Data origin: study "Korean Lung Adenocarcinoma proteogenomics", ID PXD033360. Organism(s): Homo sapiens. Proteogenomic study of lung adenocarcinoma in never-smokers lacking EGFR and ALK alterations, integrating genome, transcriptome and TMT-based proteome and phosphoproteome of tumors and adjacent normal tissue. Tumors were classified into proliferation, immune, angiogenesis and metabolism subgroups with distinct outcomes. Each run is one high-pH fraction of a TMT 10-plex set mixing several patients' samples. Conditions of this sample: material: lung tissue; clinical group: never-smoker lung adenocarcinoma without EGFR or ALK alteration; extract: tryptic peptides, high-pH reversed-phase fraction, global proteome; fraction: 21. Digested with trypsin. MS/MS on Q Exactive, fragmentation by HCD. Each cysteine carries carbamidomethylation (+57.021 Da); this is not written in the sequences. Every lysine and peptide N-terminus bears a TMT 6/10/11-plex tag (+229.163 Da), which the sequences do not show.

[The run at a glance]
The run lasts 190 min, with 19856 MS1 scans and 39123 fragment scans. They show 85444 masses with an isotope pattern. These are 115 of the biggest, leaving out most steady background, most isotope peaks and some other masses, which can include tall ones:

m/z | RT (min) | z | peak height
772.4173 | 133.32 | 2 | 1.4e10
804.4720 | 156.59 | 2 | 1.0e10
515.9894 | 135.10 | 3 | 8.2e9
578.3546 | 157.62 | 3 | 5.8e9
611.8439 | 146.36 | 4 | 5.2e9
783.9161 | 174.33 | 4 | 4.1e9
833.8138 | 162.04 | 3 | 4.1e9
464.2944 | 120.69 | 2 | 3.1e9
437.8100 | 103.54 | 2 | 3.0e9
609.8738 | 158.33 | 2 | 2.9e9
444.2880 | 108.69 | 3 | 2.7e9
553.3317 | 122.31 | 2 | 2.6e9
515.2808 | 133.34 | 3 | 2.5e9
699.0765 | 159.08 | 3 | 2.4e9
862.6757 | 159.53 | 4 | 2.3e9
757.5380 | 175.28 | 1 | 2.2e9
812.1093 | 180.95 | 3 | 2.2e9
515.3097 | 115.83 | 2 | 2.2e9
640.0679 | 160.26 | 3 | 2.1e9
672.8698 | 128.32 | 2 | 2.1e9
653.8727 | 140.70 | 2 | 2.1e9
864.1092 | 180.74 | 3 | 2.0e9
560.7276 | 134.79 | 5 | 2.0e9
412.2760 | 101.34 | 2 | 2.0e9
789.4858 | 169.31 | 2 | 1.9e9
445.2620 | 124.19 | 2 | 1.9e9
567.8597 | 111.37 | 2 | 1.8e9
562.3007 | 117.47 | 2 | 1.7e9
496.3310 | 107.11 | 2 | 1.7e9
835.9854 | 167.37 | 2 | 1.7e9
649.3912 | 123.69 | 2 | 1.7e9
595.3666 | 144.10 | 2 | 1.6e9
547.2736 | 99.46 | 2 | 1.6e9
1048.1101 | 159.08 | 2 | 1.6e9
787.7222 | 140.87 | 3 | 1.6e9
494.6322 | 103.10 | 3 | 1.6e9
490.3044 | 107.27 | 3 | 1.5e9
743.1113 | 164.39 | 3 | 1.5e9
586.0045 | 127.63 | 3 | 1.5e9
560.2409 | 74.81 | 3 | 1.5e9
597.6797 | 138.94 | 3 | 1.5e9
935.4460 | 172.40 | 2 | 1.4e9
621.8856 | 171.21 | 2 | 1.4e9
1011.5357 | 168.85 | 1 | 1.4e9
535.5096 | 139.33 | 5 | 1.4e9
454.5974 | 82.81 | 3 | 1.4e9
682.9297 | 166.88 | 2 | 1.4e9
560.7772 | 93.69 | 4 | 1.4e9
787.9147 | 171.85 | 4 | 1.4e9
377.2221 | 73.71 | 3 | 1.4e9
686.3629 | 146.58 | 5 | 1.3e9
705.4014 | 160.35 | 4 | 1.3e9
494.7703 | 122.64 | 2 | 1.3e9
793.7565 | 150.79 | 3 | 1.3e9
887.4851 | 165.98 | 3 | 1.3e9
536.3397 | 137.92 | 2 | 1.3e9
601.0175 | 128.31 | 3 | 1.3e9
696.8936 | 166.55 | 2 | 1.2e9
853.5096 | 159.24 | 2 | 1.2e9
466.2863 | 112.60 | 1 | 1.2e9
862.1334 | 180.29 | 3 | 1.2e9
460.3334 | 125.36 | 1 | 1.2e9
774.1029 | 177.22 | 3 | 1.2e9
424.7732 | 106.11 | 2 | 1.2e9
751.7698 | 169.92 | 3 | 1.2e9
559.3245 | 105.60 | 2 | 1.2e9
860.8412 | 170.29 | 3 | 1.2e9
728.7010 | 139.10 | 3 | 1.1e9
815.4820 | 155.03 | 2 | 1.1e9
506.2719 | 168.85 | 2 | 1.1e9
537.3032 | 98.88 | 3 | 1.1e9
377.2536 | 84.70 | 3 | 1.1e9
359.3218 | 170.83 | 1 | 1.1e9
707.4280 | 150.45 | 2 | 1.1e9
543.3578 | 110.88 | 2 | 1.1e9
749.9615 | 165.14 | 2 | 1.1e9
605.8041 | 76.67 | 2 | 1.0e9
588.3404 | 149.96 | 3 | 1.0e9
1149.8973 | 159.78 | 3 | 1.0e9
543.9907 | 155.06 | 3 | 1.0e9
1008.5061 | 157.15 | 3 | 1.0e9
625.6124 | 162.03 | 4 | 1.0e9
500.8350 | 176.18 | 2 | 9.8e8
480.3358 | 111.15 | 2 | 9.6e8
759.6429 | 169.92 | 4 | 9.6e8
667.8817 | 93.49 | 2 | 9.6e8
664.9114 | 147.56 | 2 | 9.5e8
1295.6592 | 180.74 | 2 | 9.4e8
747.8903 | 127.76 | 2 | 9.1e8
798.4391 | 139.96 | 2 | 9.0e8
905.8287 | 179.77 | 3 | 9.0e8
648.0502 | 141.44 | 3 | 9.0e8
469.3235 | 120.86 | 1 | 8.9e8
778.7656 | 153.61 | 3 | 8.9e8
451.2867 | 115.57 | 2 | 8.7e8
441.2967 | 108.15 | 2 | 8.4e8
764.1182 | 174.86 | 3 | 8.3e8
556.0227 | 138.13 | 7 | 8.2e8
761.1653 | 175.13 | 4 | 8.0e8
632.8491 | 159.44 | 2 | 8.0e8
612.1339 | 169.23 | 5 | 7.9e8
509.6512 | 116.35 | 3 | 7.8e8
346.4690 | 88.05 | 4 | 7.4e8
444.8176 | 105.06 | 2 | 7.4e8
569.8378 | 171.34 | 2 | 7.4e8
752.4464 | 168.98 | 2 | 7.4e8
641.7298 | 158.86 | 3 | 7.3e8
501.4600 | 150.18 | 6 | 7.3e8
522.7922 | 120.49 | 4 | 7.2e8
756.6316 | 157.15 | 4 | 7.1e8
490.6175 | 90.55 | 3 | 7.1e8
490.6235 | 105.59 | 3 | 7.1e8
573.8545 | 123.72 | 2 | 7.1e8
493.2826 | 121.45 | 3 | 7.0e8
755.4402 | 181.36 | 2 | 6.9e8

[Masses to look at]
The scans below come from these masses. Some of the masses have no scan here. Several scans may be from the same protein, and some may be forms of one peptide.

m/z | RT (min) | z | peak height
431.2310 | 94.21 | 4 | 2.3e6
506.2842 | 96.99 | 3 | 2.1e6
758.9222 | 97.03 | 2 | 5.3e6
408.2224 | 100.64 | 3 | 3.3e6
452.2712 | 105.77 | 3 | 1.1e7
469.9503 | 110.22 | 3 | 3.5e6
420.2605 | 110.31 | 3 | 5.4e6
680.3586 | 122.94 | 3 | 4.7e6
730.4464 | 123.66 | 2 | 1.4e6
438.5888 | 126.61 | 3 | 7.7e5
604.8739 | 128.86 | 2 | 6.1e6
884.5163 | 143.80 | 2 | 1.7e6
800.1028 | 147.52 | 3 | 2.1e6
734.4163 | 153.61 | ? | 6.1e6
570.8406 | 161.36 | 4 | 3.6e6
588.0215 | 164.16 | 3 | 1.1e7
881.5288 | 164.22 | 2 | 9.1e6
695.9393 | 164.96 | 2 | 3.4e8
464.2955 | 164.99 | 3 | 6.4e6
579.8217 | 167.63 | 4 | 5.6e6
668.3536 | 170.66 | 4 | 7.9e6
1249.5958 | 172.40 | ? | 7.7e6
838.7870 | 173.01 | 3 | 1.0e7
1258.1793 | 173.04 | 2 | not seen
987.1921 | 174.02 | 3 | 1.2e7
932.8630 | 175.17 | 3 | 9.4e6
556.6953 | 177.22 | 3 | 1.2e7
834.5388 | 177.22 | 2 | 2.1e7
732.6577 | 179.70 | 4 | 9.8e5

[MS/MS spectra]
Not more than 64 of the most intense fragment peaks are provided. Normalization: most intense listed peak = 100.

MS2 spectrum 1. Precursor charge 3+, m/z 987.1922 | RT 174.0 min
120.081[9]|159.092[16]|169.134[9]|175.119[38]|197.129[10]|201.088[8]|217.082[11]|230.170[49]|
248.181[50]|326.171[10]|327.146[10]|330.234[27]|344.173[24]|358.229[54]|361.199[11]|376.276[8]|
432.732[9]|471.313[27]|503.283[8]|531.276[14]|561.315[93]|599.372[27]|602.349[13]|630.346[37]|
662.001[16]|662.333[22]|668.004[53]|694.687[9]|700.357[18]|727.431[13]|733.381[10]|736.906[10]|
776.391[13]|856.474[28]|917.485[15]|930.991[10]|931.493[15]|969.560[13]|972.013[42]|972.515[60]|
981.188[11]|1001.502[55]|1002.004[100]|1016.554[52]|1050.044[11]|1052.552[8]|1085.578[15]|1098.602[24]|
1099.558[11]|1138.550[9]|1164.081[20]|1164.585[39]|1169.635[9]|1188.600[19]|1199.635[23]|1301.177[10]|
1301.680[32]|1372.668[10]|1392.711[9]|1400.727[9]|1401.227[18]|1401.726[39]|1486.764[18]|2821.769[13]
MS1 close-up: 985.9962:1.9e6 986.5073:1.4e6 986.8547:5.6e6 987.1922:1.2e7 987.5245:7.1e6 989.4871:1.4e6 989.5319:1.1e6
Ions assigned:
- imm(F), 120.081
- imm(W), 159.092
- y1, 175.119
- int EA, 201.088
- int DT, 217.082
- cleaved tag, 230.170
- a1, 330.234
- y2-NH3, 344.173
- b1, 358.229
- y2, 361.199
- b2, 471.313
- y4, 561.315
- b3, 599.372
- b4, 727.431
- b10^2, 736.906
- b5, 856.474
- y8, 917.485
- y17^2, 930.991
- y17^2 M+1, 931.493
- b6, 969.560
- b15^2, 972.013
- b15^2 M+1, 972.515
- precursor-NH3^3, 981.188
- y9, 1016.554
- b18^2, 1085.578
- b7, 1098.602
- b8, 1169.635
- y11, 1188.600
- b20^2, 1199.635
- y23^2, 1301.177
- y12, 1301.680
- y14, 1486.764
Sequences that fit: {"QLQQELEAFRGQLGDVGALDTVWR as its M+1 isotope": 0.99}
Protein: Tyrosine-protein phosphatase non-receptor type 23 (PTPN23, Q9H3S7)

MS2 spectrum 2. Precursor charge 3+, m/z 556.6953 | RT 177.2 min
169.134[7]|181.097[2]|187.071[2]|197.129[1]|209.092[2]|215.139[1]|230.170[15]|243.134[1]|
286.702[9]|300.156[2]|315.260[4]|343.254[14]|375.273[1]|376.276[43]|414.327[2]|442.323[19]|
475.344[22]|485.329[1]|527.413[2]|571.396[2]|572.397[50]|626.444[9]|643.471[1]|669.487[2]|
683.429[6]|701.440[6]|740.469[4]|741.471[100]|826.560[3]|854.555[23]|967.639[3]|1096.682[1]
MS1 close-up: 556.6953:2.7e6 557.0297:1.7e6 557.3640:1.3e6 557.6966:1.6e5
Ions assigned:
- int PV-CO, 169.134
- int AD, 187.071
- int PV, 197.129
- int LE-CO, 215.139
- cleaved tag, 230.170
- int LE, 243.134
- y3^2, 286.702
- int LAD, 300.156
- a1, 315.260
- b1, 343.254
- y1, 376.276
- a2, 414.327
- b2, 442.323
- y2, 475.344
- a3, 527.413
- y3, 572.397
- b4, 626.444
- y4-H2O, 683.429
- y4, 701.440
- b5, 741.471
- a6, 826.560
- b6, 854.555
- b7, 967.639
- b8, 1096.682
Sequences that fit: {"LVLADLLEPVK": 0.99}
Protein: U3 small nucleolar RNA-associated protein 14 homolog A (UTP14A, Q9BVJ6)

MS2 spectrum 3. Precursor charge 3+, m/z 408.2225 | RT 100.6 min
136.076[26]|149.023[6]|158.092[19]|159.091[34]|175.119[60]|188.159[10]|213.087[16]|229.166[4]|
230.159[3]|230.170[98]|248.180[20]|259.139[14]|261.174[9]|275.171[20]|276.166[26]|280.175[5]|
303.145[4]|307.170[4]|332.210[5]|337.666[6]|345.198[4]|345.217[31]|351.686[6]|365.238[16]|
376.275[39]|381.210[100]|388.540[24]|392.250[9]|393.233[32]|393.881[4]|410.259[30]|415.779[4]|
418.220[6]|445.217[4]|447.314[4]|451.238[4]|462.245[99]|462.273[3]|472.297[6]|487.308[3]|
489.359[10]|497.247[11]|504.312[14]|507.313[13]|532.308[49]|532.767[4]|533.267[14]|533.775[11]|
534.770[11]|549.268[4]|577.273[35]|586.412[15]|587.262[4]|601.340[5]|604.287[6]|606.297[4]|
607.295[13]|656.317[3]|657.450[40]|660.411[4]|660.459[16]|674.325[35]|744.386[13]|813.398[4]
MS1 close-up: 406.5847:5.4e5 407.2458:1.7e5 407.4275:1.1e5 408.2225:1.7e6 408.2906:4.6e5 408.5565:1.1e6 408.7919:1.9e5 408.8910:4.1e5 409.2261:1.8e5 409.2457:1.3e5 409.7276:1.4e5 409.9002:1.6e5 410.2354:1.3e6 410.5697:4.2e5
Ions assigned:
- imm(Y), 136.076
- y1-NH3, 158.092
- imm(W), 159.091
- y1, 175.119
- int PD, 213.087
- cleaved tag, 230.170
- y2-NH3, 259.139
- b2^2, 275.171
- y2, 276.166
- y5^2, 337.666
- a1, 365.238
- b4^2, 381.210
- b1, 393.233
- y3-NH3, 445.217
- y3, 462.245
- b2-NH3, 532.308
- y4, 577.273
- y5-H2O, 656.317
- y5, 674.325
- b4-NH3, 744.386
- y6-NH3, 813.398
Sequences that fit: {"YRPDWTR": 0.99}
Protein: DNA repair protein XRCC1 (XRCC1, P18887)

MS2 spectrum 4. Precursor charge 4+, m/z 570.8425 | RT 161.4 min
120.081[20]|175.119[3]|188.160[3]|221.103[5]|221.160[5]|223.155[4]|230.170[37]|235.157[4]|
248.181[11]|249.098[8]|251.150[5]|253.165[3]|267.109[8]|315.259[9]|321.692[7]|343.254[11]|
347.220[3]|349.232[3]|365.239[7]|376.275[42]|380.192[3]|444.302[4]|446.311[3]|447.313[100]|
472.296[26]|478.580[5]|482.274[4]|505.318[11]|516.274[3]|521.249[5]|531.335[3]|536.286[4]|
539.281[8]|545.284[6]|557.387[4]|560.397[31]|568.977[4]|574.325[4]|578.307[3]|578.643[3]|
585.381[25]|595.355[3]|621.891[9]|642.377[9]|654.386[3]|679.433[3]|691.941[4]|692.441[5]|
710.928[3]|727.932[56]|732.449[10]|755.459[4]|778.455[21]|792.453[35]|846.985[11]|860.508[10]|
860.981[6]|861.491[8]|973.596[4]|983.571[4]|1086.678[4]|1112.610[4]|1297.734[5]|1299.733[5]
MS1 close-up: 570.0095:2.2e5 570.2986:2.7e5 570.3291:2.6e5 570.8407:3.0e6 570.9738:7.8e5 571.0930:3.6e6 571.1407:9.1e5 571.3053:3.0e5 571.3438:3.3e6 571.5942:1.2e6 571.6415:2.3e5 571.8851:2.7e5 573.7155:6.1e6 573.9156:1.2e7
Ions assigned:
- imm(F), 120.081
- int HI-CO, 223.155
- cleaved tag, 230.170
- int EH-H2O, 249.098
- int HI, 251.150
- int EH, 267.109
- a1, 315.259
- b1, 343.254
- y4^2, 349.232
- y1, 376.275
- int EHI, 380.192
- a2, 444.302
- y2, 447.313
- b2, 472.296
- int LRPD, 482.274
- a3, 557.387
- y3, 560.397
- b12^3, 574.325
- b3, 585.381
- b8^2, 621.891
- y9^2, 654.386
- y10^2, 710.928
- b10^2, 727.932
- b4, 732.449
- b11^2, 792.453
- b5, 860.508
- b12^2, 860.981
- b6, 973.596
- b7, 1086.678
Sequences that fit: {"IELFQILRPDEHIAK": 0.99}
Protein: Transforming growth factor beta-3 proprotein (TGFB3, P10600)

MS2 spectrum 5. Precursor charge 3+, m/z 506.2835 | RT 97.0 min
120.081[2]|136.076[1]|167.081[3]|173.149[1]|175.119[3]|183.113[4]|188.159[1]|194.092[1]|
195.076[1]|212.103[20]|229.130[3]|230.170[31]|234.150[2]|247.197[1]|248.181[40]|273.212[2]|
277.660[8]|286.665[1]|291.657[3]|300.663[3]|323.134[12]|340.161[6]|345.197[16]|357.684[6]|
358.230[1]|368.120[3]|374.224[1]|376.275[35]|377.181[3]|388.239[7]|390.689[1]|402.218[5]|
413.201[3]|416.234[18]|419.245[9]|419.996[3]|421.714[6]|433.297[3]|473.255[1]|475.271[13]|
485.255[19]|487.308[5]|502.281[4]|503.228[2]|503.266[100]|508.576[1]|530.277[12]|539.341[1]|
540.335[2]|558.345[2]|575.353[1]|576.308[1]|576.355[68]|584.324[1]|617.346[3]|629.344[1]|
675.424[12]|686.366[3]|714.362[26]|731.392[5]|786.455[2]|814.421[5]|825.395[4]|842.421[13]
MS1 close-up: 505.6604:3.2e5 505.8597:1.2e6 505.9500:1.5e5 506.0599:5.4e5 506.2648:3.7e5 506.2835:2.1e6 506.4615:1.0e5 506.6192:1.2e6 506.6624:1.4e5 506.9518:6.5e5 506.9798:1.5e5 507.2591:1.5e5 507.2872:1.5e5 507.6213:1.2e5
Ions assigned:
- int PN, 212.103
- cleaved tag, 230.170
- int PNQ, 340.161
- b1, 345.197
- y1, 376.275
- a2, 388.239
- b2, 416.234
- a3, 475.271
- b3-H2O, 485.255
- y2-H2O, 487.308
- b3, 503.266
- y3-H2O, 558.345
- y3, 576.355
- y4, 675.424
- a5, 686.366
- b5, 714.362
- y5-NH3, 786.455
- a6, 814.421
- b6-NH3, 825.395
- b6, 842.421
Sequences that fit: {"DASPNQVAEK": 0.99}
Protein: ER membrane protein complex subunit 8 (EMC8, O43402)

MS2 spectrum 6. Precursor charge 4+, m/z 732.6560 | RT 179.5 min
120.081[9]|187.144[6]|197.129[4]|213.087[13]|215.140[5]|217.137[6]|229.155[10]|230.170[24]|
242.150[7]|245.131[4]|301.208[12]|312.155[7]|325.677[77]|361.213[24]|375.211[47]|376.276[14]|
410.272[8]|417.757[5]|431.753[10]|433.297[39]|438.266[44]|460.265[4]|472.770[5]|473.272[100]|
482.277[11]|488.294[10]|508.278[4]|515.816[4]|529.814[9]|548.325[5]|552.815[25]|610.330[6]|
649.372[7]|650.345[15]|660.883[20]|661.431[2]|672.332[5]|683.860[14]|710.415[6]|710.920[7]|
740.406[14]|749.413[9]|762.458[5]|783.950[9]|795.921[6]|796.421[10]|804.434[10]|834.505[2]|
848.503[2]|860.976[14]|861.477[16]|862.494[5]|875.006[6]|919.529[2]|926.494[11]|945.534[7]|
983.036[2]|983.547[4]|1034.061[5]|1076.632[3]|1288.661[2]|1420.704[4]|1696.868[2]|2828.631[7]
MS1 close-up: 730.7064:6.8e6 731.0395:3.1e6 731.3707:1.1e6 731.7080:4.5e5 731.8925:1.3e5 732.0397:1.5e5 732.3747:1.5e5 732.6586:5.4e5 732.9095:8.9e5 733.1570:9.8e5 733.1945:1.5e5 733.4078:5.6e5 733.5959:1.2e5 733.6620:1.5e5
Ions assigned:
- imm(F), 120.081
- int LT-CO, 187.144
- int LT-H2O, 197.129
- int PD, 213.087
- int LT, 215.140
- int IM-CO, 217.137
- cleaved tag, 230.170
- int LQ, 242.150
- int IM, 245.131
- b1, 301.208
- int PDV, 312.155
- b4^2, 325.677
- b5^2, 375.211
- y1, 376.276
- a2, 410.272
- b6^2, 431.753
- y2, 433.297
- b2, 438.266
- b7-H2O^2, 473.272
- b7^2, 482.277
- y7^2, 488.294
- b8-H2O^2, 529.814
- y3, 548.325
- y8^2, 552.815
- y9^2, 610.330
- y4, 649.372
- b4, 650.345
- b10^2, 660.883
- y10^2, 683.860
- y11^2, 740.406
- b5, 749.413
- y5, 762.458
- y12-NH3^2, 795.921
- y12-NH3^2 M+1, 796.421
- y12^2, 804.434
- a6, 834.505
- y13^2, 860.976
- y13^2 M+1, 861.477
- b6, 862.494
- y14^2, 926.494
- b7-H2O, 945.534
- y15^2, 983.036
- b8, 1076.632
Sequences that fit: {"AHPDVLTIMLQLFDEGRLTDGK": 0.99}
Protein: Mitochondrial disaggregase (CLPB, Q9H078)

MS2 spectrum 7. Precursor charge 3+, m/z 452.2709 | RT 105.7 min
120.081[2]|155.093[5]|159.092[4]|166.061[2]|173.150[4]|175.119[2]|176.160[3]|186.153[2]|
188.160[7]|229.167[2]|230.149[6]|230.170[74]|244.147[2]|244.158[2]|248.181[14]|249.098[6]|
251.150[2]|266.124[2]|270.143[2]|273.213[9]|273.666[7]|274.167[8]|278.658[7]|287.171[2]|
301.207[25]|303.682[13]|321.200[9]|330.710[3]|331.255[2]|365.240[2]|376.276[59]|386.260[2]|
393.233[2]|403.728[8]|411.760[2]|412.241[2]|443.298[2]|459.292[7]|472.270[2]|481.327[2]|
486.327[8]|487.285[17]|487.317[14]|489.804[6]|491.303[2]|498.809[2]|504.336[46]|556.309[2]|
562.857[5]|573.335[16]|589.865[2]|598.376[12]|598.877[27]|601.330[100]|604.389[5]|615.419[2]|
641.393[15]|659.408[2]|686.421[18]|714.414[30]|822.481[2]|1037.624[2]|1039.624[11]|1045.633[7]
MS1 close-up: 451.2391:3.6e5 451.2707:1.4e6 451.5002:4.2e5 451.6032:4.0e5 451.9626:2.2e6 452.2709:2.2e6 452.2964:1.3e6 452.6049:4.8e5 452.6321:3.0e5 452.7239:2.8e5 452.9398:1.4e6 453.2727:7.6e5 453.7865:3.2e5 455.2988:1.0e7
Ions assigned:
- imm(W), 159.092
- cleaved tag, 230.170
- y2-NH3^2, 244.158
- int LH, 251.150
- int HQ, 266.124
- a1, 273.213
- b1, 301.207
- y3^2, 321.200
- y1, 376.276
- a2, 459.292
- y2-H2O, 486.327
- b2, 487.285
- y2, 504.336
- a3, 573.335
- b3, 601.330
- y3, 641.393
- a4, 686.421
- b4, 714.414
Sequences that fit: {"AWNLHQK": 0.99}
Protein: D-glutamate cyclase, mitochondrial (DGLUCY, Q7Z3D6)

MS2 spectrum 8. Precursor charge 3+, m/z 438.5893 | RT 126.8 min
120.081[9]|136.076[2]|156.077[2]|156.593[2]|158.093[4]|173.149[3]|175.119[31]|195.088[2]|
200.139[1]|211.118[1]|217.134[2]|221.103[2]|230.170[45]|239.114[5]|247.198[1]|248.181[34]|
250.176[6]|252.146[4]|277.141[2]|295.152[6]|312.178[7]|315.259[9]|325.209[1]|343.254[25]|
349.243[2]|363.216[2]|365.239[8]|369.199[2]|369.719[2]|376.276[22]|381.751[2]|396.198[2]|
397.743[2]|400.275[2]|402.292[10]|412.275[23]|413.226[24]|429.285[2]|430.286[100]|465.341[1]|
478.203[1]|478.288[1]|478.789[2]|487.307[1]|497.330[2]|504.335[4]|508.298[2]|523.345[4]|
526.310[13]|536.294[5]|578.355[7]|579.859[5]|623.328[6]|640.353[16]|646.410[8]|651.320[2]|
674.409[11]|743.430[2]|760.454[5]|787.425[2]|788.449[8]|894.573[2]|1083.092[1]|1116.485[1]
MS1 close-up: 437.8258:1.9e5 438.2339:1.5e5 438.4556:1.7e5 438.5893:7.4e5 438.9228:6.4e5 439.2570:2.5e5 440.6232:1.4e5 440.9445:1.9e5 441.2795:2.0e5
Ions assigned:
- imm(F), 120.081
- y2^2, 156.593
- y1-NH3, 158.093
- y1, 175.119
- int TH-CO, 211.118
- int TH-H2O, 221.103
- cleaved tag, 230.170
- int TH, 239.114
- y2-NH3, 295.152
- y2, 312.178
- a1, 315.259
- b1, 343.254
- y3-NH3, 396.198
- a2, 402.292
- b2-H2O, 412.275
- y3, 413.226
- b2, 430.286
- y4-H2O, 508.298
- y4, 526.310
- y5-NH3, 623.328
- y5, 640.353
- a4, 646.410
- b4, 674.409
- a5, 760.454
- y6, 787.425
- b5, 788.449
Sequences that fit: {"LSPFNITHR": 0.99}
Protein: Phosphatidylinositol 3,4,5-trisphosphate 5-phosphatase 1 (INPP5D, Q92835)

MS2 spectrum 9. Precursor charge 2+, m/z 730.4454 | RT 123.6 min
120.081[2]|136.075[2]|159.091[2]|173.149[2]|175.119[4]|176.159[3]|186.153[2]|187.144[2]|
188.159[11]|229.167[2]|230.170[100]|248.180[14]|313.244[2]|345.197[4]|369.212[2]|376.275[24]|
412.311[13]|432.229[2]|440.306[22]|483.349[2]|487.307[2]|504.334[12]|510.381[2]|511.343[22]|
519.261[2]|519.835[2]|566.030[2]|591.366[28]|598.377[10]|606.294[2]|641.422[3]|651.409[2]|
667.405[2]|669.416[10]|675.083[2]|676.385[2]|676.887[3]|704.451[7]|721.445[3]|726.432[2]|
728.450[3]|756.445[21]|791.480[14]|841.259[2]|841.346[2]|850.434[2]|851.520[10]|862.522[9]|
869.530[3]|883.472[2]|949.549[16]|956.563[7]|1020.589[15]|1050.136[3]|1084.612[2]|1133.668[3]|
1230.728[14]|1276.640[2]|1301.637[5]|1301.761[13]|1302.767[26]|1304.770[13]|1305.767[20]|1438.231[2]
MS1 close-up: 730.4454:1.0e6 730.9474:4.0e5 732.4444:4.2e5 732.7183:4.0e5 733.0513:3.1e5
Ions assigned:
- cleaved tag, 230.170
- y1, 376.275
- a2, 412.311
- b2, 440.306
- a3, 483.349
- y2-NH3, 487.307
- y2, 504.334
- b3, 511.343
- y3, 591.366
- b4, 598.377
- a5, 641.422
- b5-H2O, 651.409
- b5, 669.416
- y4, 704.451
- precursor-H2O^2, 721.445
- a6, 728.450
- b6, 756.445
- y5, 791.480
- b7-H2O, 851.520
- y6, 862.522
- b7, 869.530
- y7, 949.549
- b8, 956.563
- y8, 1020.589
- b9, 1084.612
- y9, 1133.668
Sequences that fit: {"PLASASISQK": 0.99}
Protein: Tyrosine-protein phosphatase non-receptor type 23 (PTPN23, Q9H3S7)

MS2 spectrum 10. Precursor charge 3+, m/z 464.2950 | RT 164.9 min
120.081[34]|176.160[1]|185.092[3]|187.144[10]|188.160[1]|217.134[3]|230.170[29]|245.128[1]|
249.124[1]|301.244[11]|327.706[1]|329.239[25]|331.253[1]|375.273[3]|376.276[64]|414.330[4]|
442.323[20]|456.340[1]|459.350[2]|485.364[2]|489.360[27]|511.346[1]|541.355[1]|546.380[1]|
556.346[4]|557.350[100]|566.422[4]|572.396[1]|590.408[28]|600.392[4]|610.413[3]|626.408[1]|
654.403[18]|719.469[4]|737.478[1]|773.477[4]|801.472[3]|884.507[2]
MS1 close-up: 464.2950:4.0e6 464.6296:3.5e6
Ions assigned:
- imm(F), 120.081
- int PF-CO, 217.134
- cleaved tag, 230.170
- int PF, 245.128
- int FT, 249.124
- a1, 301.244
- b1, 329.239
- y1, 376.276
- a2, 414.330
- b2, 442.323
- y2, 489.360
- b3, 557.350
- y3-H2O, 572.396
- y3, 590.408
- a4, 626.408
- b4, 654.403
- y4-H2O, 719.469
- y4, 737.478
- a5, 773.477
- b5, 801.472
- b6-H2O, 884.507
Sequences that fit: {"VLDPFTIK": 0.90}
Protein: Transketolase (TKT, P29401) (or a close relative)

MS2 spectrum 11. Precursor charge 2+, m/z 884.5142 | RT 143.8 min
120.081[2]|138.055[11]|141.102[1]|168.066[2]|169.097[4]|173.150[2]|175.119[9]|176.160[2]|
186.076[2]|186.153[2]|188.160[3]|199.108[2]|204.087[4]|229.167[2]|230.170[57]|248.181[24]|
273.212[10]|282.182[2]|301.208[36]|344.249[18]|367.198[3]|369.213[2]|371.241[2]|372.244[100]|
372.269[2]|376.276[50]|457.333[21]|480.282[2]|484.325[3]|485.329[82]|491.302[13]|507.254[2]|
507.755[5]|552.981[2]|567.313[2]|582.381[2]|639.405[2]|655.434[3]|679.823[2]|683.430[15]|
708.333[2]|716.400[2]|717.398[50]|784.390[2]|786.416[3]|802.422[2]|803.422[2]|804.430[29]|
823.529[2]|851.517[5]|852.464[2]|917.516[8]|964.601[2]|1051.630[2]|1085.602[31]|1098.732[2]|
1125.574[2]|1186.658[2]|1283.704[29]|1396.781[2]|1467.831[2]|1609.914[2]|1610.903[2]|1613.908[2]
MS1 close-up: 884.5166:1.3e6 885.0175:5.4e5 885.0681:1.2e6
Ions assigned:
- int PA-CO, 141.102
- int PA, 169.097
- int PT, 199.108
- cleaved tag, 230.170
- a1, 273.212
- int ALP, 282.182
- b1, 301.208
- a2, 344.249
- int PTPA, 367.198
- int PALS, 369.213
- b2, 372.244
- y1, 376.276
- a3, 457.333
- int PTPAL, 480.282
- b3, 485.329
- y2, 491.302
- int PTPALS, 567.313
- b4, 582.381
- a5, 655.434
- b5, 683.430
- y4, 717.398
- y5-H2O, 786.416
- y5, 804.430
- a7, 823.529
- b7, 851.517
- y6, 917.516
- b8, 964.601
- b9, 1051.630
- y8, 1085.602
- y9, 1186.658
- y10, 1283.704
- y11, 1396.781
- y12, 1467.831
Sequences that fit: {"AALPTPALSPEDK": 0.99}
Protein: Tyrosine-protein phosphatase non-receptor type 23 (PTPN23, Q9H3S7)

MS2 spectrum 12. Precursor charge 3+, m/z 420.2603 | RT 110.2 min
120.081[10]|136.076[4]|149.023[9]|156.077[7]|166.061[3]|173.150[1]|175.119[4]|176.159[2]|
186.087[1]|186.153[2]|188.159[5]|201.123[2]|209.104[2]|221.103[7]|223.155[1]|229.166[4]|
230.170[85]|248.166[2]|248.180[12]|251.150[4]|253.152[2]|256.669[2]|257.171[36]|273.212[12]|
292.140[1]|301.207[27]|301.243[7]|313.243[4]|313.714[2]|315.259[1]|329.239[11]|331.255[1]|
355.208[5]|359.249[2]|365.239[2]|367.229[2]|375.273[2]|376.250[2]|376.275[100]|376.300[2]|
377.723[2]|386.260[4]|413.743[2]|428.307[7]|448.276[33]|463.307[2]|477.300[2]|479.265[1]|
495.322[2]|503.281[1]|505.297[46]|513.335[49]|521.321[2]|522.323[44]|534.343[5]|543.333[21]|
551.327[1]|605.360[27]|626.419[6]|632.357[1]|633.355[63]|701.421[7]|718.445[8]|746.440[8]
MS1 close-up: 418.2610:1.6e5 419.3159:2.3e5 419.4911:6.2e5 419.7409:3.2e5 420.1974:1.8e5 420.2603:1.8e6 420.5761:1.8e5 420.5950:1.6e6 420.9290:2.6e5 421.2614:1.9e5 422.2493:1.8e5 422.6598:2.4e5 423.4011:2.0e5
Ions assigned:
- imm(F), 120.081
- int GQ, 186.087
- int LH-CO, 223.155
- cleaved tag, 230.170
- int LH, 251.150
- y2^2, 257.171
- a1, 273.212
- b1, 301.207
- y3^2, 313.714
- y1-NH3, 359.249
- y1, 376.275
- b2, 448.276
- a3, 477.300
- y2-H2O, 495.322
- b3, 505.297
- y2, 513.335
- a4, 605.360
- y3, 626.419
- b4, 633.355
- a5, 718.445
- b5, 746.440
Sequences that fit: {"AFGQLHK": 0.98}
Protein: Interleukin enhancer-binding factor 3 (ILF3, Q12906)

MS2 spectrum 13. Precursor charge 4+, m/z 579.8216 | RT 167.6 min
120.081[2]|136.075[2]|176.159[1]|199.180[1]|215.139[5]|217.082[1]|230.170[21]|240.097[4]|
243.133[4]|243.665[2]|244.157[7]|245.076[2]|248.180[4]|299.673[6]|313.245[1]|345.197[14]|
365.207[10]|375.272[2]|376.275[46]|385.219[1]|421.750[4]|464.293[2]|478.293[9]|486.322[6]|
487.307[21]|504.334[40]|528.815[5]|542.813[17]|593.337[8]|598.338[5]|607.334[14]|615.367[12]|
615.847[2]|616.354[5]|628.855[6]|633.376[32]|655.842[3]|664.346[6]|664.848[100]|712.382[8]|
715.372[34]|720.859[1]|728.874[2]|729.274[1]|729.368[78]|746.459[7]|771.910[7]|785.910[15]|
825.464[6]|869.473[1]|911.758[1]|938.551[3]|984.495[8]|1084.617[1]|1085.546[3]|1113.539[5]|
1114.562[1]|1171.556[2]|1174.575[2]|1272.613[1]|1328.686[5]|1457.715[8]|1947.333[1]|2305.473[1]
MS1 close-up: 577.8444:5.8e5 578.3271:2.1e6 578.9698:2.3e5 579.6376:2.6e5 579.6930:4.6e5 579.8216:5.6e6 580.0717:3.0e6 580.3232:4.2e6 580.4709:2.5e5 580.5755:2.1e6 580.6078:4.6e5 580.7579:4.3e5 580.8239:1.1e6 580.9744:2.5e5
Ions assigned:
- int LE-CO, 215.139
- int ED-CO, 217.082
- cleaved tag, 230.170
- int LE, 243.133
- y2-NH3^2, 244.157
- int ED, 245.076
- b1, 345.197
- b4^2, 365.207
- y1, 376.275
- int IRD, 385.219
- b5^2, 421.750
- b6^2, 478.293
- y2-H2O, 486.322
- y2-NH3, 487.307
- y2, 504.334
- b7^2, 542.813
- b8^2, 607.334
- y3-H2O, 615.367
- y3-NH3, 616.354
- y3, 633.376
- b9-H2O^2, 655.842
- b9^2, 664.848
- b4-NH3, 712.382
- b10-NH3^2, 720.859
- b10^2, 729.368
- y4, 746.459
- b11^2, 785.910
- b5-NH3, 825.464
- b6-NH3, 938.551
- b7, 1084.617
- b9, 1328.686
Sequences that fit: {"DIRDLLEEDELLEQK": 0.99}
Protein: Tyrosine-protein phosphatase non-receptor type 23 (PTPN23, Q9H3S7)

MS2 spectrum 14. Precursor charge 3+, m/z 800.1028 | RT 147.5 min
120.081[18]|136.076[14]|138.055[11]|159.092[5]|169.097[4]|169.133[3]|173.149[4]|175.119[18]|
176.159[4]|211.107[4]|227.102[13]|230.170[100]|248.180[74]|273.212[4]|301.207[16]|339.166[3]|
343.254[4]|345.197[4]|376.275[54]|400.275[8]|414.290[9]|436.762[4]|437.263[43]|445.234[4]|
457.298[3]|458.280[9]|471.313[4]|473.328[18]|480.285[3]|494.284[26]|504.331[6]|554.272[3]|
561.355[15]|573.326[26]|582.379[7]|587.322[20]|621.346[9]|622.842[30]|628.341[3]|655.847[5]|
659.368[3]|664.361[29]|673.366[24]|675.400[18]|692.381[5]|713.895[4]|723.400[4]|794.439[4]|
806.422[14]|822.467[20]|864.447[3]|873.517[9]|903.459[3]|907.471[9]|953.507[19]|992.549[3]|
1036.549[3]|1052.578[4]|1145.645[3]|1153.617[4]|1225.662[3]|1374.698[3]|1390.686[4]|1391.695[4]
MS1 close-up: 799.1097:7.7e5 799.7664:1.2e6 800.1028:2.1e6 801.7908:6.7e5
Ions assigned:
- imm(F), 120.081
- imm(W), 159.092
- cleaved tag, 230.170
- y1, 376.275
- b4^2, 437.263
- b5^2, 494.284
- y2, 504.331
- y3, 561.355
- b6^2, 587.322
- b7^2, 622.842
- b8-H2O^2, 664.361
- b8^2, 673.366
- y4, 675.400
- b9-H2O^2, 713.895
- y5, 822.467
- b4, 873.517
- y6, 953.507
- y7, 1052.578
- y8, 1153.617
Sequences that fit: {"KGNDNWATVMFNGQK as its M+1 isotope": 0.99}
Protein: Neutrophil cytosol factor 2 (NCF2, P19878)

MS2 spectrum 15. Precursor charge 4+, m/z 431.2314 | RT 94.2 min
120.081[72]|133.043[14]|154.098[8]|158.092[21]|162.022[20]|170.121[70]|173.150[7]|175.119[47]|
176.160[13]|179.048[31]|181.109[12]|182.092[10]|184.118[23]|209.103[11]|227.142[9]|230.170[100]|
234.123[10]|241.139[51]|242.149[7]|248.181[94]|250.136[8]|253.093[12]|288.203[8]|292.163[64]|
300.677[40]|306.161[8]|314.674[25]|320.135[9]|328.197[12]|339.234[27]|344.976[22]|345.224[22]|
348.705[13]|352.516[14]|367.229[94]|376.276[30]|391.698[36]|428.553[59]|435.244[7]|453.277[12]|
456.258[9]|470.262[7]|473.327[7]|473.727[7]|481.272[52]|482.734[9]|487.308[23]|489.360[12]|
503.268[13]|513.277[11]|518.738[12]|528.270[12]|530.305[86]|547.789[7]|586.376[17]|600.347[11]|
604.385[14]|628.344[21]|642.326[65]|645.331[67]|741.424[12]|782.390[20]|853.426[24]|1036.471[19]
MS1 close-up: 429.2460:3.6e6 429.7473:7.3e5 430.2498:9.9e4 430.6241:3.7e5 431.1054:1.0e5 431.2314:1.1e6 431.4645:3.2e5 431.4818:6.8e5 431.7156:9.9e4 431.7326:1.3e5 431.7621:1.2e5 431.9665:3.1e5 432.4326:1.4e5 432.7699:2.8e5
Ions assigned:
- imm(F), 120.081
- y1-NH3, 158.092
- y1, 175.119
- int AH-CO, 181.109
- b1^2, 184.118
- int AH, 209.103
- cleaved tag, 230.170
- b2^2, 241.139
- int LQ, 242.149
- int HN(deam), 253.093
- y2, 288.203
- b3-NH3^2, 306.161
- b3^2, 314.674
- y3-NH3, 328.197
- a1, 339.234
- y3, 345.224
- b1, 367.229
- y7^2, 391.698
- b5^2, 435.244
- a2, 453.277
- y4-NH3, 456.258
- b2, 481.272
- y9-NH3^2, 482.734
- y5-NH3, 513.277
- y5, 530.305
- y10^2, 547.789
- a3, 600.347
- b3, 628.344
- y6, 645.331
- b4, 741.424
- y7, 782.390
- y8, 853.426
Sequences that fit: {"HNFLQAHN(deam)GQGLR": 0.99}
Protein: Tyrosine-protein phosphatase non-receptor type 23 (PTPN23, Q9H3S7)

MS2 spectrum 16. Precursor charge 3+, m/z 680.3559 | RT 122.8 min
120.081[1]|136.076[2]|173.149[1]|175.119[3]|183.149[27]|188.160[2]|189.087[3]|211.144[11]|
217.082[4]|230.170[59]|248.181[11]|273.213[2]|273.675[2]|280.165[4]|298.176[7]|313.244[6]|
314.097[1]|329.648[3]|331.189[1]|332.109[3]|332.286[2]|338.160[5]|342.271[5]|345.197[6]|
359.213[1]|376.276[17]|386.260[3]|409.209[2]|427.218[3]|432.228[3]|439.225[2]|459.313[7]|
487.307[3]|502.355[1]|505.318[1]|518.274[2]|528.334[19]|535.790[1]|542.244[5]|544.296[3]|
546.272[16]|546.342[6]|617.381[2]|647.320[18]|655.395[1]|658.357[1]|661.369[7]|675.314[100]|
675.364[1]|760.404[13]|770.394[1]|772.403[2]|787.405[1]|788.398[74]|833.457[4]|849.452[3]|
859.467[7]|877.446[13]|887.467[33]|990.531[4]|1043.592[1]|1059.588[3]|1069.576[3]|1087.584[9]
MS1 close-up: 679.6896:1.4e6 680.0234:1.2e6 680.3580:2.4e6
Ions assigned:
- int PL-CO, 183.149
- int SE-CO, 189.087
- int PL, 211.144
- int SE, 217.082
- cleaved tag, 230.170
- int PLS-H2O, 280.165
- int PLS, 298.176
- int SED-H2O, 314.097
- int SED, 332.109
- b1, 345.197
- y1, 376.276
- int PLSE, 427.218
- b2, 432.228
- y2-CH4SO, 459.313
- a3, 518.274
- int PLSED, 542.244
- b3, 546.272
- y3-CH4SO, 546.342
- a4, 647.320
- y4-CH4SO, 661.369
- b4, 675.314
- a5, 760.404
- b5-H2O, 770.394
- b5, 788.398
- a6, 859.467
- y6-CH4SO, 877.446
- b6, 887.467
- y7-CH4SO, 990.531
- y8-CH4SO, 1087.584
Sequences that fit: {"DSNELVPLSEDSM(ox)K as its M+1 isotope": 0.90, "DSNELVP(ox)LSEDSMK as its M+1 isotope": 0.10}
The site of the modification is ambiguous.
Protein: Neutrophil cytosol factor 2 (NCF2, P19878)

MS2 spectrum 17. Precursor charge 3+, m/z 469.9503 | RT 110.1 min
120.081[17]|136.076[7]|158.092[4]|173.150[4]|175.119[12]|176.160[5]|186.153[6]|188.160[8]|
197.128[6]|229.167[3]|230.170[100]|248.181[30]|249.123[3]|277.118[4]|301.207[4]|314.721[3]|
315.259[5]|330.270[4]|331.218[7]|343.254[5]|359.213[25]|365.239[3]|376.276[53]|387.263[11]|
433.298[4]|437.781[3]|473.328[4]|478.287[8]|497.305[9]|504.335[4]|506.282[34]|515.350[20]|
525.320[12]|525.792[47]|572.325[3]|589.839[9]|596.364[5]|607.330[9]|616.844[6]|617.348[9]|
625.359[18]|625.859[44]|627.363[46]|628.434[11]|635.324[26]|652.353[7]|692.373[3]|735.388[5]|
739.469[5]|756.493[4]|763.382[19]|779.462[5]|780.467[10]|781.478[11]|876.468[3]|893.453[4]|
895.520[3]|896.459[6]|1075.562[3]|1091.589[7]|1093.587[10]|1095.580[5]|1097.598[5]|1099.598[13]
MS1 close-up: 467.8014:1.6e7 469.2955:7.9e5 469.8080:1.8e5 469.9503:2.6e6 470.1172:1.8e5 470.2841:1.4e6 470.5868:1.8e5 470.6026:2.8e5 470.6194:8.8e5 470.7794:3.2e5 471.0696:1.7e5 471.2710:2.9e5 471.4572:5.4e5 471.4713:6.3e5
Ions assigned:
- imm(F), 120.081
- cleaved tag, 230.170
- y3-NH3^2, 314.721
- a1, 331.218
- b1, 359.213
- y1, 376.276
- y4^2, 387.263
- a2, 478.287
- b2, 506.282
- y2-NH3, 515.350
- y6^2, 525.320
- a3, 607.330
- y3-NH3, 628.434
- b3, 635.324
- a4, 735.388
- y4-NH3, 756.493
- b4, 763.382
- b5, 876.468
Sequences that fit: {"EFEQLRK": 0.98}
Protein: U3 small nucleolar RNA-associated protein 14 homolog A (UTP14A, Q9BVJ6)

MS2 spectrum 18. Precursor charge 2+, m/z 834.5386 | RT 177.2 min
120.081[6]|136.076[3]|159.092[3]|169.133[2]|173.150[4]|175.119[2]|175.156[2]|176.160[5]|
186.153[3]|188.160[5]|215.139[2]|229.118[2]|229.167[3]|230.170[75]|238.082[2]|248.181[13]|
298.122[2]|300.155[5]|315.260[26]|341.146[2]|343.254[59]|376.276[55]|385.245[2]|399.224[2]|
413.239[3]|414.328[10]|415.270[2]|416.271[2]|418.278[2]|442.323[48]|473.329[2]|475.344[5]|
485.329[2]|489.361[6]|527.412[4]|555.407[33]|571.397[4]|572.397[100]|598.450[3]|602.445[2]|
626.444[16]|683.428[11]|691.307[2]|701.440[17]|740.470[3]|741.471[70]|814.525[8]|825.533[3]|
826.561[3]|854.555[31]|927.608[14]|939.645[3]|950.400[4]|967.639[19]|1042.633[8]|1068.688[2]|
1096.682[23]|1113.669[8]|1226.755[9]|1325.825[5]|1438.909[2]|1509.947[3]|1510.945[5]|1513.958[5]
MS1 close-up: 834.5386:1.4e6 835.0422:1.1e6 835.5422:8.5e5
Same neutral mass as scan 2, at another charge and at about the same time. Recurring here: scan 2's b5, b6, b7, b8, y1, y2, y3 and y4.
Ions assigned:
- int DL, 229.118
- cleaved tag, 230.170
- int LAD, 300.155
- a1, 315.260
- b1, 343.254
- y1, 376.276
- int VLAD, 399.224
- int LADL, 413.239
- a2, 414.328
- b2, 442.323
- y2, 475.344
- a3, 527.412
- b3, 555.407
- y3, 572.397
- a4, 598.450
- b4, 626.444
- y4-H2O, 683.428
- y4, 701.440
- b5, 741.471
- y5, 814.525
- precursor-H2O^2, 825.533
- a6, 826.561
- b6, 854.555
- y6, 927.608
- a7, 939.645
- b7, 967.639
- y7, 1042.633
- a8, 1068.688
- b8, 1096.682
- y8, 1113.669
- y9, 1226.755
- y10, 1325.825
Sequences that fit: {"LVLADLLEPVK": 0.99}
Protein: U3 small nucleolar RNA-associated protein 14 homolog A (UTP14A, Q9BVJ6)

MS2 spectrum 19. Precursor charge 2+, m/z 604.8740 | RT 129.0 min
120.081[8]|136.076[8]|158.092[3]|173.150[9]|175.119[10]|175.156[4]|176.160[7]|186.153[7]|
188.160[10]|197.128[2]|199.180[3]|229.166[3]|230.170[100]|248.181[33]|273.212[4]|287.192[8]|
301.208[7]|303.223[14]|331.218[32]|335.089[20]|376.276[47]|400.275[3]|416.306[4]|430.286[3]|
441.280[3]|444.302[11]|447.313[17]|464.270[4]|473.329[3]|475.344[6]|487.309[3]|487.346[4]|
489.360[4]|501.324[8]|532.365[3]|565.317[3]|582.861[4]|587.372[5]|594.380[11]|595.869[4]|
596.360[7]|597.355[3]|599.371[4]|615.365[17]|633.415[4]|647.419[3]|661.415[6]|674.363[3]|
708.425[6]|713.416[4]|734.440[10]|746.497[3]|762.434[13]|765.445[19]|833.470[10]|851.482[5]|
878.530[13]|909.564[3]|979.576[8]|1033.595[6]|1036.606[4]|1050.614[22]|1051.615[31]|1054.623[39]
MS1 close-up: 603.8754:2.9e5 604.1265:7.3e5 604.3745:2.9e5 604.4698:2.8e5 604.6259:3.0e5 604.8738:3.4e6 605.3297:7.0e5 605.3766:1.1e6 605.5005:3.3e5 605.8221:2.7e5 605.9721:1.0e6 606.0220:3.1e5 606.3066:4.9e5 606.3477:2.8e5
Ions assigned:
- imm(F), 120.081
- cleaved tag, 230.170
- a1, 303.223
- b1, 331.218
- y1, 376.276
- a2, 416.306
- y2-NH3, 430.286
- b2, 444.302
- y2, 447.313
- a3, 473.329
- b3, 501.324
- a4, 587.372
- y3, 594.380
- precursor-H2O^2, 595.869
- precursor-NH3^2, 596.360
- b4-H2O, 597.355
- b4, 615.365
- y4, 708.425
- a5, 734.440
- b5, 762.434
- y5, 765.445
- b6, 833.470
- y6, 878.530
Sequences that fit: {"TLGNFAK": 0.99}
Protein: Small ribosomal subunit protein uS5 (RPS2, P15880)

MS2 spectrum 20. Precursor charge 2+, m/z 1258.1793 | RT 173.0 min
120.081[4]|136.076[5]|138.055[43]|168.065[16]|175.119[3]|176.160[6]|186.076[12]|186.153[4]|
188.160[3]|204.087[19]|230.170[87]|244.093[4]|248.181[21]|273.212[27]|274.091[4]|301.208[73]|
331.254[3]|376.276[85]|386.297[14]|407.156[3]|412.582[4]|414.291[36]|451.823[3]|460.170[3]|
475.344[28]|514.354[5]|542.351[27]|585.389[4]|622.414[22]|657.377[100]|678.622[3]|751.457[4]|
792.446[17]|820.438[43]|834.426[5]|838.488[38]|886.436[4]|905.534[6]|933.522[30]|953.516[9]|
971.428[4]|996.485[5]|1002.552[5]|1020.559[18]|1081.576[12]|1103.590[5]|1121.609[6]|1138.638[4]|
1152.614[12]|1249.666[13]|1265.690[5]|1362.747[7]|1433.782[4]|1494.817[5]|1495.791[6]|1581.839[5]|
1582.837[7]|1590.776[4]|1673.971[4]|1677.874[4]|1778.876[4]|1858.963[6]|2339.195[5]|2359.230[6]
Ions assigned:
- imm(F), 120.081
- imm(Y), 136.076
- cleaved tag, 230.170
- int QD, 244.093
- a1, 273.212
- b1, 301.208
- y1, 376.276
- a2, 386.297
- int QDY, 407.156
- b2, 414.291
- int QDSE, 460.170
- y2, 475.344
- a3, 514.354
- b3, 542.351
- y3, 622.414
- b4, 657.377
- y4, 751.457
- a5, 792.446
- b5, 820.438
- y5, 838.488
- a6, 905.534
- b6, 933.522
- y6, 953.516
- b7-H2O, 1002.552
- b7, 1020.559
- y7, 1081.576
- b8-H2O, 1103.590
- b8, 1121.609
- y8, 1152.614
- b9, 1249.666
- y9, 1265.690
- b10, 1362.747
- b11, 1433.782
- y11, 1494.817
- y12, 1581.839
- y12 M+1, 1582.837
- y13-NH3, 1677.874
Sequences that fit: {"AIQDYLSTQLAQDSEFVK as its M+1 isotope": 0.99}
Protein: Phosphatidylinositol 3,4,5-trisphosphate 5-phosphatase 1 (INPP5D, Q92835)

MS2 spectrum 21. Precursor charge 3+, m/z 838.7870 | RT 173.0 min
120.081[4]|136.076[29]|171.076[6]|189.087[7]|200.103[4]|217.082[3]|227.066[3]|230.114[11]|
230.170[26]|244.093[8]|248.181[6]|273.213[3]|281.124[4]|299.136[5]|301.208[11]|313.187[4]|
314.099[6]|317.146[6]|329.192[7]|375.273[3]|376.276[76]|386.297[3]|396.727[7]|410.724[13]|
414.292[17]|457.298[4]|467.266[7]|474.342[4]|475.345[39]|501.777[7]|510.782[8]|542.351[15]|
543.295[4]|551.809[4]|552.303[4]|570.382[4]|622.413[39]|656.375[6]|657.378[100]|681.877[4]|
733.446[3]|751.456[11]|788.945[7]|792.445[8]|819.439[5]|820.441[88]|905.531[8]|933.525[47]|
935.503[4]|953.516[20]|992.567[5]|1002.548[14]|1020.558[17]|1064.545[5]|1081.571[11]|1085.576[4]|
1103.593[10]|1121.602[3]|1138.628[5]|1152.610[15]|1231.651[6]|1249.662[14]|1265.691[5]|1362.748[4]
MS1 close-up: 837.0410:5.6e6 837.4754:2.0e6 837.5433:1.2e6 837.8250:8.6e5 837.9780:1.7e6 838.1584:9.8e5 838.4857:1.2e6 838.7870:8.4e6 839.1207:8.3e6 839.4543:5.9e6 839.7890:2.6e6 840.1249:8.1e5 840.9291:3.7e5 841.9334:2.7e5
Ions assigned:
- imm(F), 120.081
- imm(Y), 136.076
- int ST-H2O, 171.076
- int ST, 189.087
- int AQ, 200.103
- int SE, 217.082
- int TQ, 230.114
- cleaved tag, 230.170
- int QD, 244.093
- a1, 273.213
- int STQ-H2O, 299.136
- b1, 301.208
- int QLA, 313.187
- int STQ, 317.146
- y1, 376.276
- a2, 386.297
- b2, 414.292
- y2, 475.345
- b3, 542.351
- y3, 622.413
- b4, 657.378
- y4-H2O, 733.446
- y4, 751.456
- a5, 792.445
- b5, 820.441
- a6, 905.531
- b6, 933.525
- y6-H2O, 935.503
- y6, 953.516
- a7, 992.567
- b7-H2O, 1002.548
- b7, 1020.558
- y7-NH3, 1064.545
- y7, 1081.571
- b8-H2O, 1103.593
- b8, 1121.602
- y8, 1152.610
- b9-H2O, 1231.651
- b9, 1249.662
- y9, 1265.691
- b10, 1362.748
Sequences that fit: {"AIQDYLSTQLAQDSEFVK": 0.99}
Protein: Phosphatidylinositol 3,4,5-trisphosphate 5-phosphatase 1 (INPP5D, Q92835)

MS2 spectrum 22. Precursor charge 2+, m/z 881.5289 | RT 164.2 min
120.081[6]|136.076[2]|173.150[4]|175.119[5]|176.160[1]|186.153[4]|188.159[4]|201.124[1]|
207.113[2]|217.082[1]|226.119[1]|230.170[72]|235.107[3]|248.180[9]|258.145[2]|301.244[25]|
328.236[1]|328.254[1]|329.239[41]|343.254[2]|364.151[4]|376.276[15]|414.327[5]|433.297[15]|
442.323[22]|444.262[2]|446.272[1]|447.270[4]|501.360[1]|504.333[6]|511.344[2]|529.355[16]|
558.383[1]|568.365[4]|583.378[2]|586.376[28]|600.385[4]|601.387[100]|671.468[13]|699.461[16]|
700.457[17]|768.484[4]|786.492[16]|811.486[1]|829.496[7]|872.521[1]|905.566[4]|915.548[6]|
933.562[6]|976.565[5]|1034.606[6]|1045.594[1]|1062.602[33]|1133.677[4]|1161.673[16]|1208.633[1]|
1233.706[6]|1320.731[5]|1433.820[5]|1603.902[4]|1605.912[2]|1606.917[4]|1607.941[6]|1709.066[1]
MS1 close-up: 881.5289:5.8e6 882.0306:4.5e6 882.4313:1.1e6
Ions assigned:
- imm(F), 120.081
- int LS, 201.124
- int SF-CO, 207.113
- int PAG, 226.119
- cleaved tag, 230.170
- int SF, 235.107
- int LSG, 258.145
- a1, 301.244
- b1, 329.239
- int SFE, 364.151
- y1, 376.276
- a2, 414.327
- y2, 433.297
- b2, 442.323
- a3, 501.360
- y3, 504.333
- b3-H2O, 511.344
- b3, 529.355
- a4, 558.383
- b4-H2O, 568.365
- y4-H2O, 583.378
- b4, 586.376
- y4, 601.387
- a5, 671.468
- b5, 699.461
- y5, 700.457
- b6-H2O, 768.484
- b6, 786.492
- y6-H2O, 811.486
- y6, 829.496
- precursor-H2O^2, 872.521
- a7, 905.566
- b7-H2O, 915.548
- b7, 933.562
- y7, 976.565
- a8, 1034.606
- y8-H2O, 1045.594
- b8, 1062.602
- a9, 1133.677
- b9, 1161.673
- y10, 1233.706
- y11, 1320.731
- y12, 1433.820
Sequences that fit: {"VLSGISFEVPAGK": 0.99}
Protein: Iron-sulfur clusters transporter ABCB7, mitochondrial (ABCB7, O75027)

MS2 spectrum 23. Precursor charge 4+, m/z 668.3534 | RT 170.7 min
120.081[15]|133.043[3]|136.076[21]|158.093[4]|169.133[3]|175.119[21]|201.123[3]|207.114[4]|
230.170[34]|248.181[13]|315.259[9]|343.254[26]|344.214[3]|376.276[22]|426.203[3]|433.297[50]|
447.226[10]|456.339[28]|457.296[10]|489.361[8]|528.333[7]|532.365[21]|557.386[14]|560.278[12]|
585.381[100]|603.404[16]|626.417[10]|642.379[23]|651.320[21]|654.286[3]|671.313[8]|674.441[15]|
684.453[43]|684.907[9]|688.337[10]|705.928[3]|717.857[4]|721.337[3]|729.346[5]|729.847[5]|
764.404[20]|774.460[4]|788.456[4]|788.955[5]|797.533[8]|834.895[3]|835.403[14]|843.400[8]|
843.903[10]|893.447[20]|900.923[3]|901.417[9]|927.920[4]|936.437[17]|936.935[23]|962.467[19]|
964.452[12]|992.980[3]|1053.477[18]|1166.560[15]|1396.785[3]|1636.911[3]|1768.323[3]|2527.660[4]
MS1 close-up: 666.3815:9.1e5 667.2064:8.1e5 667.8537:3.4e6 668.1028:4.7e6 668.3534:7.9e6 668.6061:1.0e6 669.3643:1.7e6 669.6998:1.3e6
Ions assigned:
- imm(F), 120.081
- y1-NH3, 158.093
- y1, 175.119
- cleaved tag, 230.170
- a1, 315.259
- b1, 343.254
- b2, 456.339
- a3, 557.386
- y4, 560.278
- b3, 585.381
- y5-NH3, 671.313
- b4, 684.453
- y5, 688.337
- y11^2, 729.346
- y11^2 M+1, 729.847
- b12^2, 788.456
- b12^2 M+1, 788.955
- b5, 797.533
- y13-NH3^2, 834.895
- y6, 835.403
- y13^2, 843.400
- y13^2 M+1, 843.903
- y14^2, 900.923
- y14^2 M+1, 901.417
- y15-NH3^2, 927.920
- y15^2, 936.437
- y15^2 M+1, 936.935
- y7, 964.452
- y16^2, 992.980
Sequences that fit: {"LLEVLADLDRAHEEFQQQER as its M+2 isotope": 0.99}
Protein: RasGAP-activating-like protein 1 (RASAL1, O95294)

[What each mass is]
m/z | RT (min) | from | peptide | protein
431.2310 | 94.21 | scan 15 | HNFLQAHN(deam)GQGLR | PTPN23
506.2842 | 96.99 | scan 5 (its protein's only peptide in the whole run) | DASPNQVAEK | EMC8 (rests on one peptide)
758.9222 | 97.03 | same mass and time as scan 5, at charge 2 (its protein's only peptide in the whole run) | DASPNQVAEK | EMC8 (rests on one peptide)
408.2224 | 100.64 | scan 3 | YRPDWTR | XRCC1
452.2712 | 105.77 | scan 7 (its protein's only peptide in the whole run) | AWNLHQK | DGLUCY (rests on one peptide)
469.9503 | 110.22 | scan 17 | EFEQLRK | UTP14A
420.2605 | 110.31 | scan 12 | AFGQLHK | ILF3
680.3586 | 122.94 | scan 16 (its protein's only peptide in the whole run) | DSNELVPLSEDSM(ox)K as its M+1 isotope (site uncertain) | NCF2 (rests on one peptide)
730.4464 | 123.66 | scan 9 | PLASASISQK | PTPN23
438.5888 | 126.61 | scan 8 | LSPFNITHR | INPP5D
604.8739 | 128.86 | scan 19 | TLGNFAK | RPS2
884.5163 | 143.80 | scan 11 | AALPTPALSPEDK | PTPN23
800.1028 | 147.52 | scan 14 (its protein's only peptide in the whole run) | KGNDNWATVMFNGQK as its M+1 isotope | NCF2 (rests on one peptide)
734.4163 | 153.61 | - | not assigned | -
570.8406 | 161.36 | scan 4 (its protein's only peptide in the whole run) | IELFQILRPDEHIAK | TGFB3 (rests on one peptide)
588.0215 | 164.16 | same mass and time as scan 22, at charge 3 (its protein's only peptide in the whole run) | VLSGISFEVPAGK | ABCB7 (rests on one peptide)
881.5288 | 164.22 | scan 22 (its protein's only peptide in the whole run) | VLSGISFEVPAGK | ABCB7 (rests on one peptide)
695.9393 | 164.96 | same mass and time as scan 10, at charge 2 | VLDPFTIK | TKT (or a close relative)
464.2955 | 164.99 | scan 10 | VLDPFTIK | TKT (or a close relative)
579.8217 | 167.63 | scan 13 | DIRDLLEEDELLEQK | PTPN23
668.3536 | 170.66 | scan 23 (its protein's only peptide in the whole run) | LLEVLADLDRAHEEFQQQER as its M+2 isotope | RASAL1 (rests on one peptide)
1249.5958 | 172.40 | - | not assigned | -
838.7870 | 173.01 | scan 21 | AIQDYLSTQLAQDSEFVK | INPP5D
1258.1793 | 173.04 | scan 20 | AIQDYLSTQLAQDSEFVK as its M+1 isotope | INPP5D
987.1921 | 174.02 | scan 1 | QLQQELEAFRGQLGDVGALDTVWR as its M+1 isotope | PTPN23
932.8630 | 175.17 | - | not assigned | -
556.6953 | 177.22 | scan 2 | LVLADLLEPVK | UTP14A
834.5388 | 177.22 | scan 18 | LVLADLLEPVK | UTP14A
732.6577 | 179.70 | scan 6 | AHPDVLTIMLQLFDEGRLTDGK | CLPB

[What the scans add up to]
- Scans 1, 9, 11, 13 and 15: 5 peptides of Tyrosine-protein phosphatase non-receptor type 23 (PTPN23, Q9H3S7). These scans cover residues 458-472, 538-550, 1173-1196, 1468-1477 and 1603-1615 of its 1636 residues.
- Scans 2, 17 and 18: 2 peptides of U3 small nucleolar RNA-associated protein 14 homolog A (UTP14A, Q9BVJ6). These scans cover residues 85-95 and 267-273 of its 771 residues.
- Scans 8, 20 and 21: 2 peptides of Phosphatidylinositol 3,4,5-trisphosphate 5-phosphatase 1 (INPP5D, Q92835). These scans cover residues 183-200 and 570-578 of its 1189 residues.
- Scans 14 and 16: 2 peptides of Neutrophil cytosol factor 2 (NCF2, P19878). These scans cover residues 272-286 and 398-411 of its 526 residues.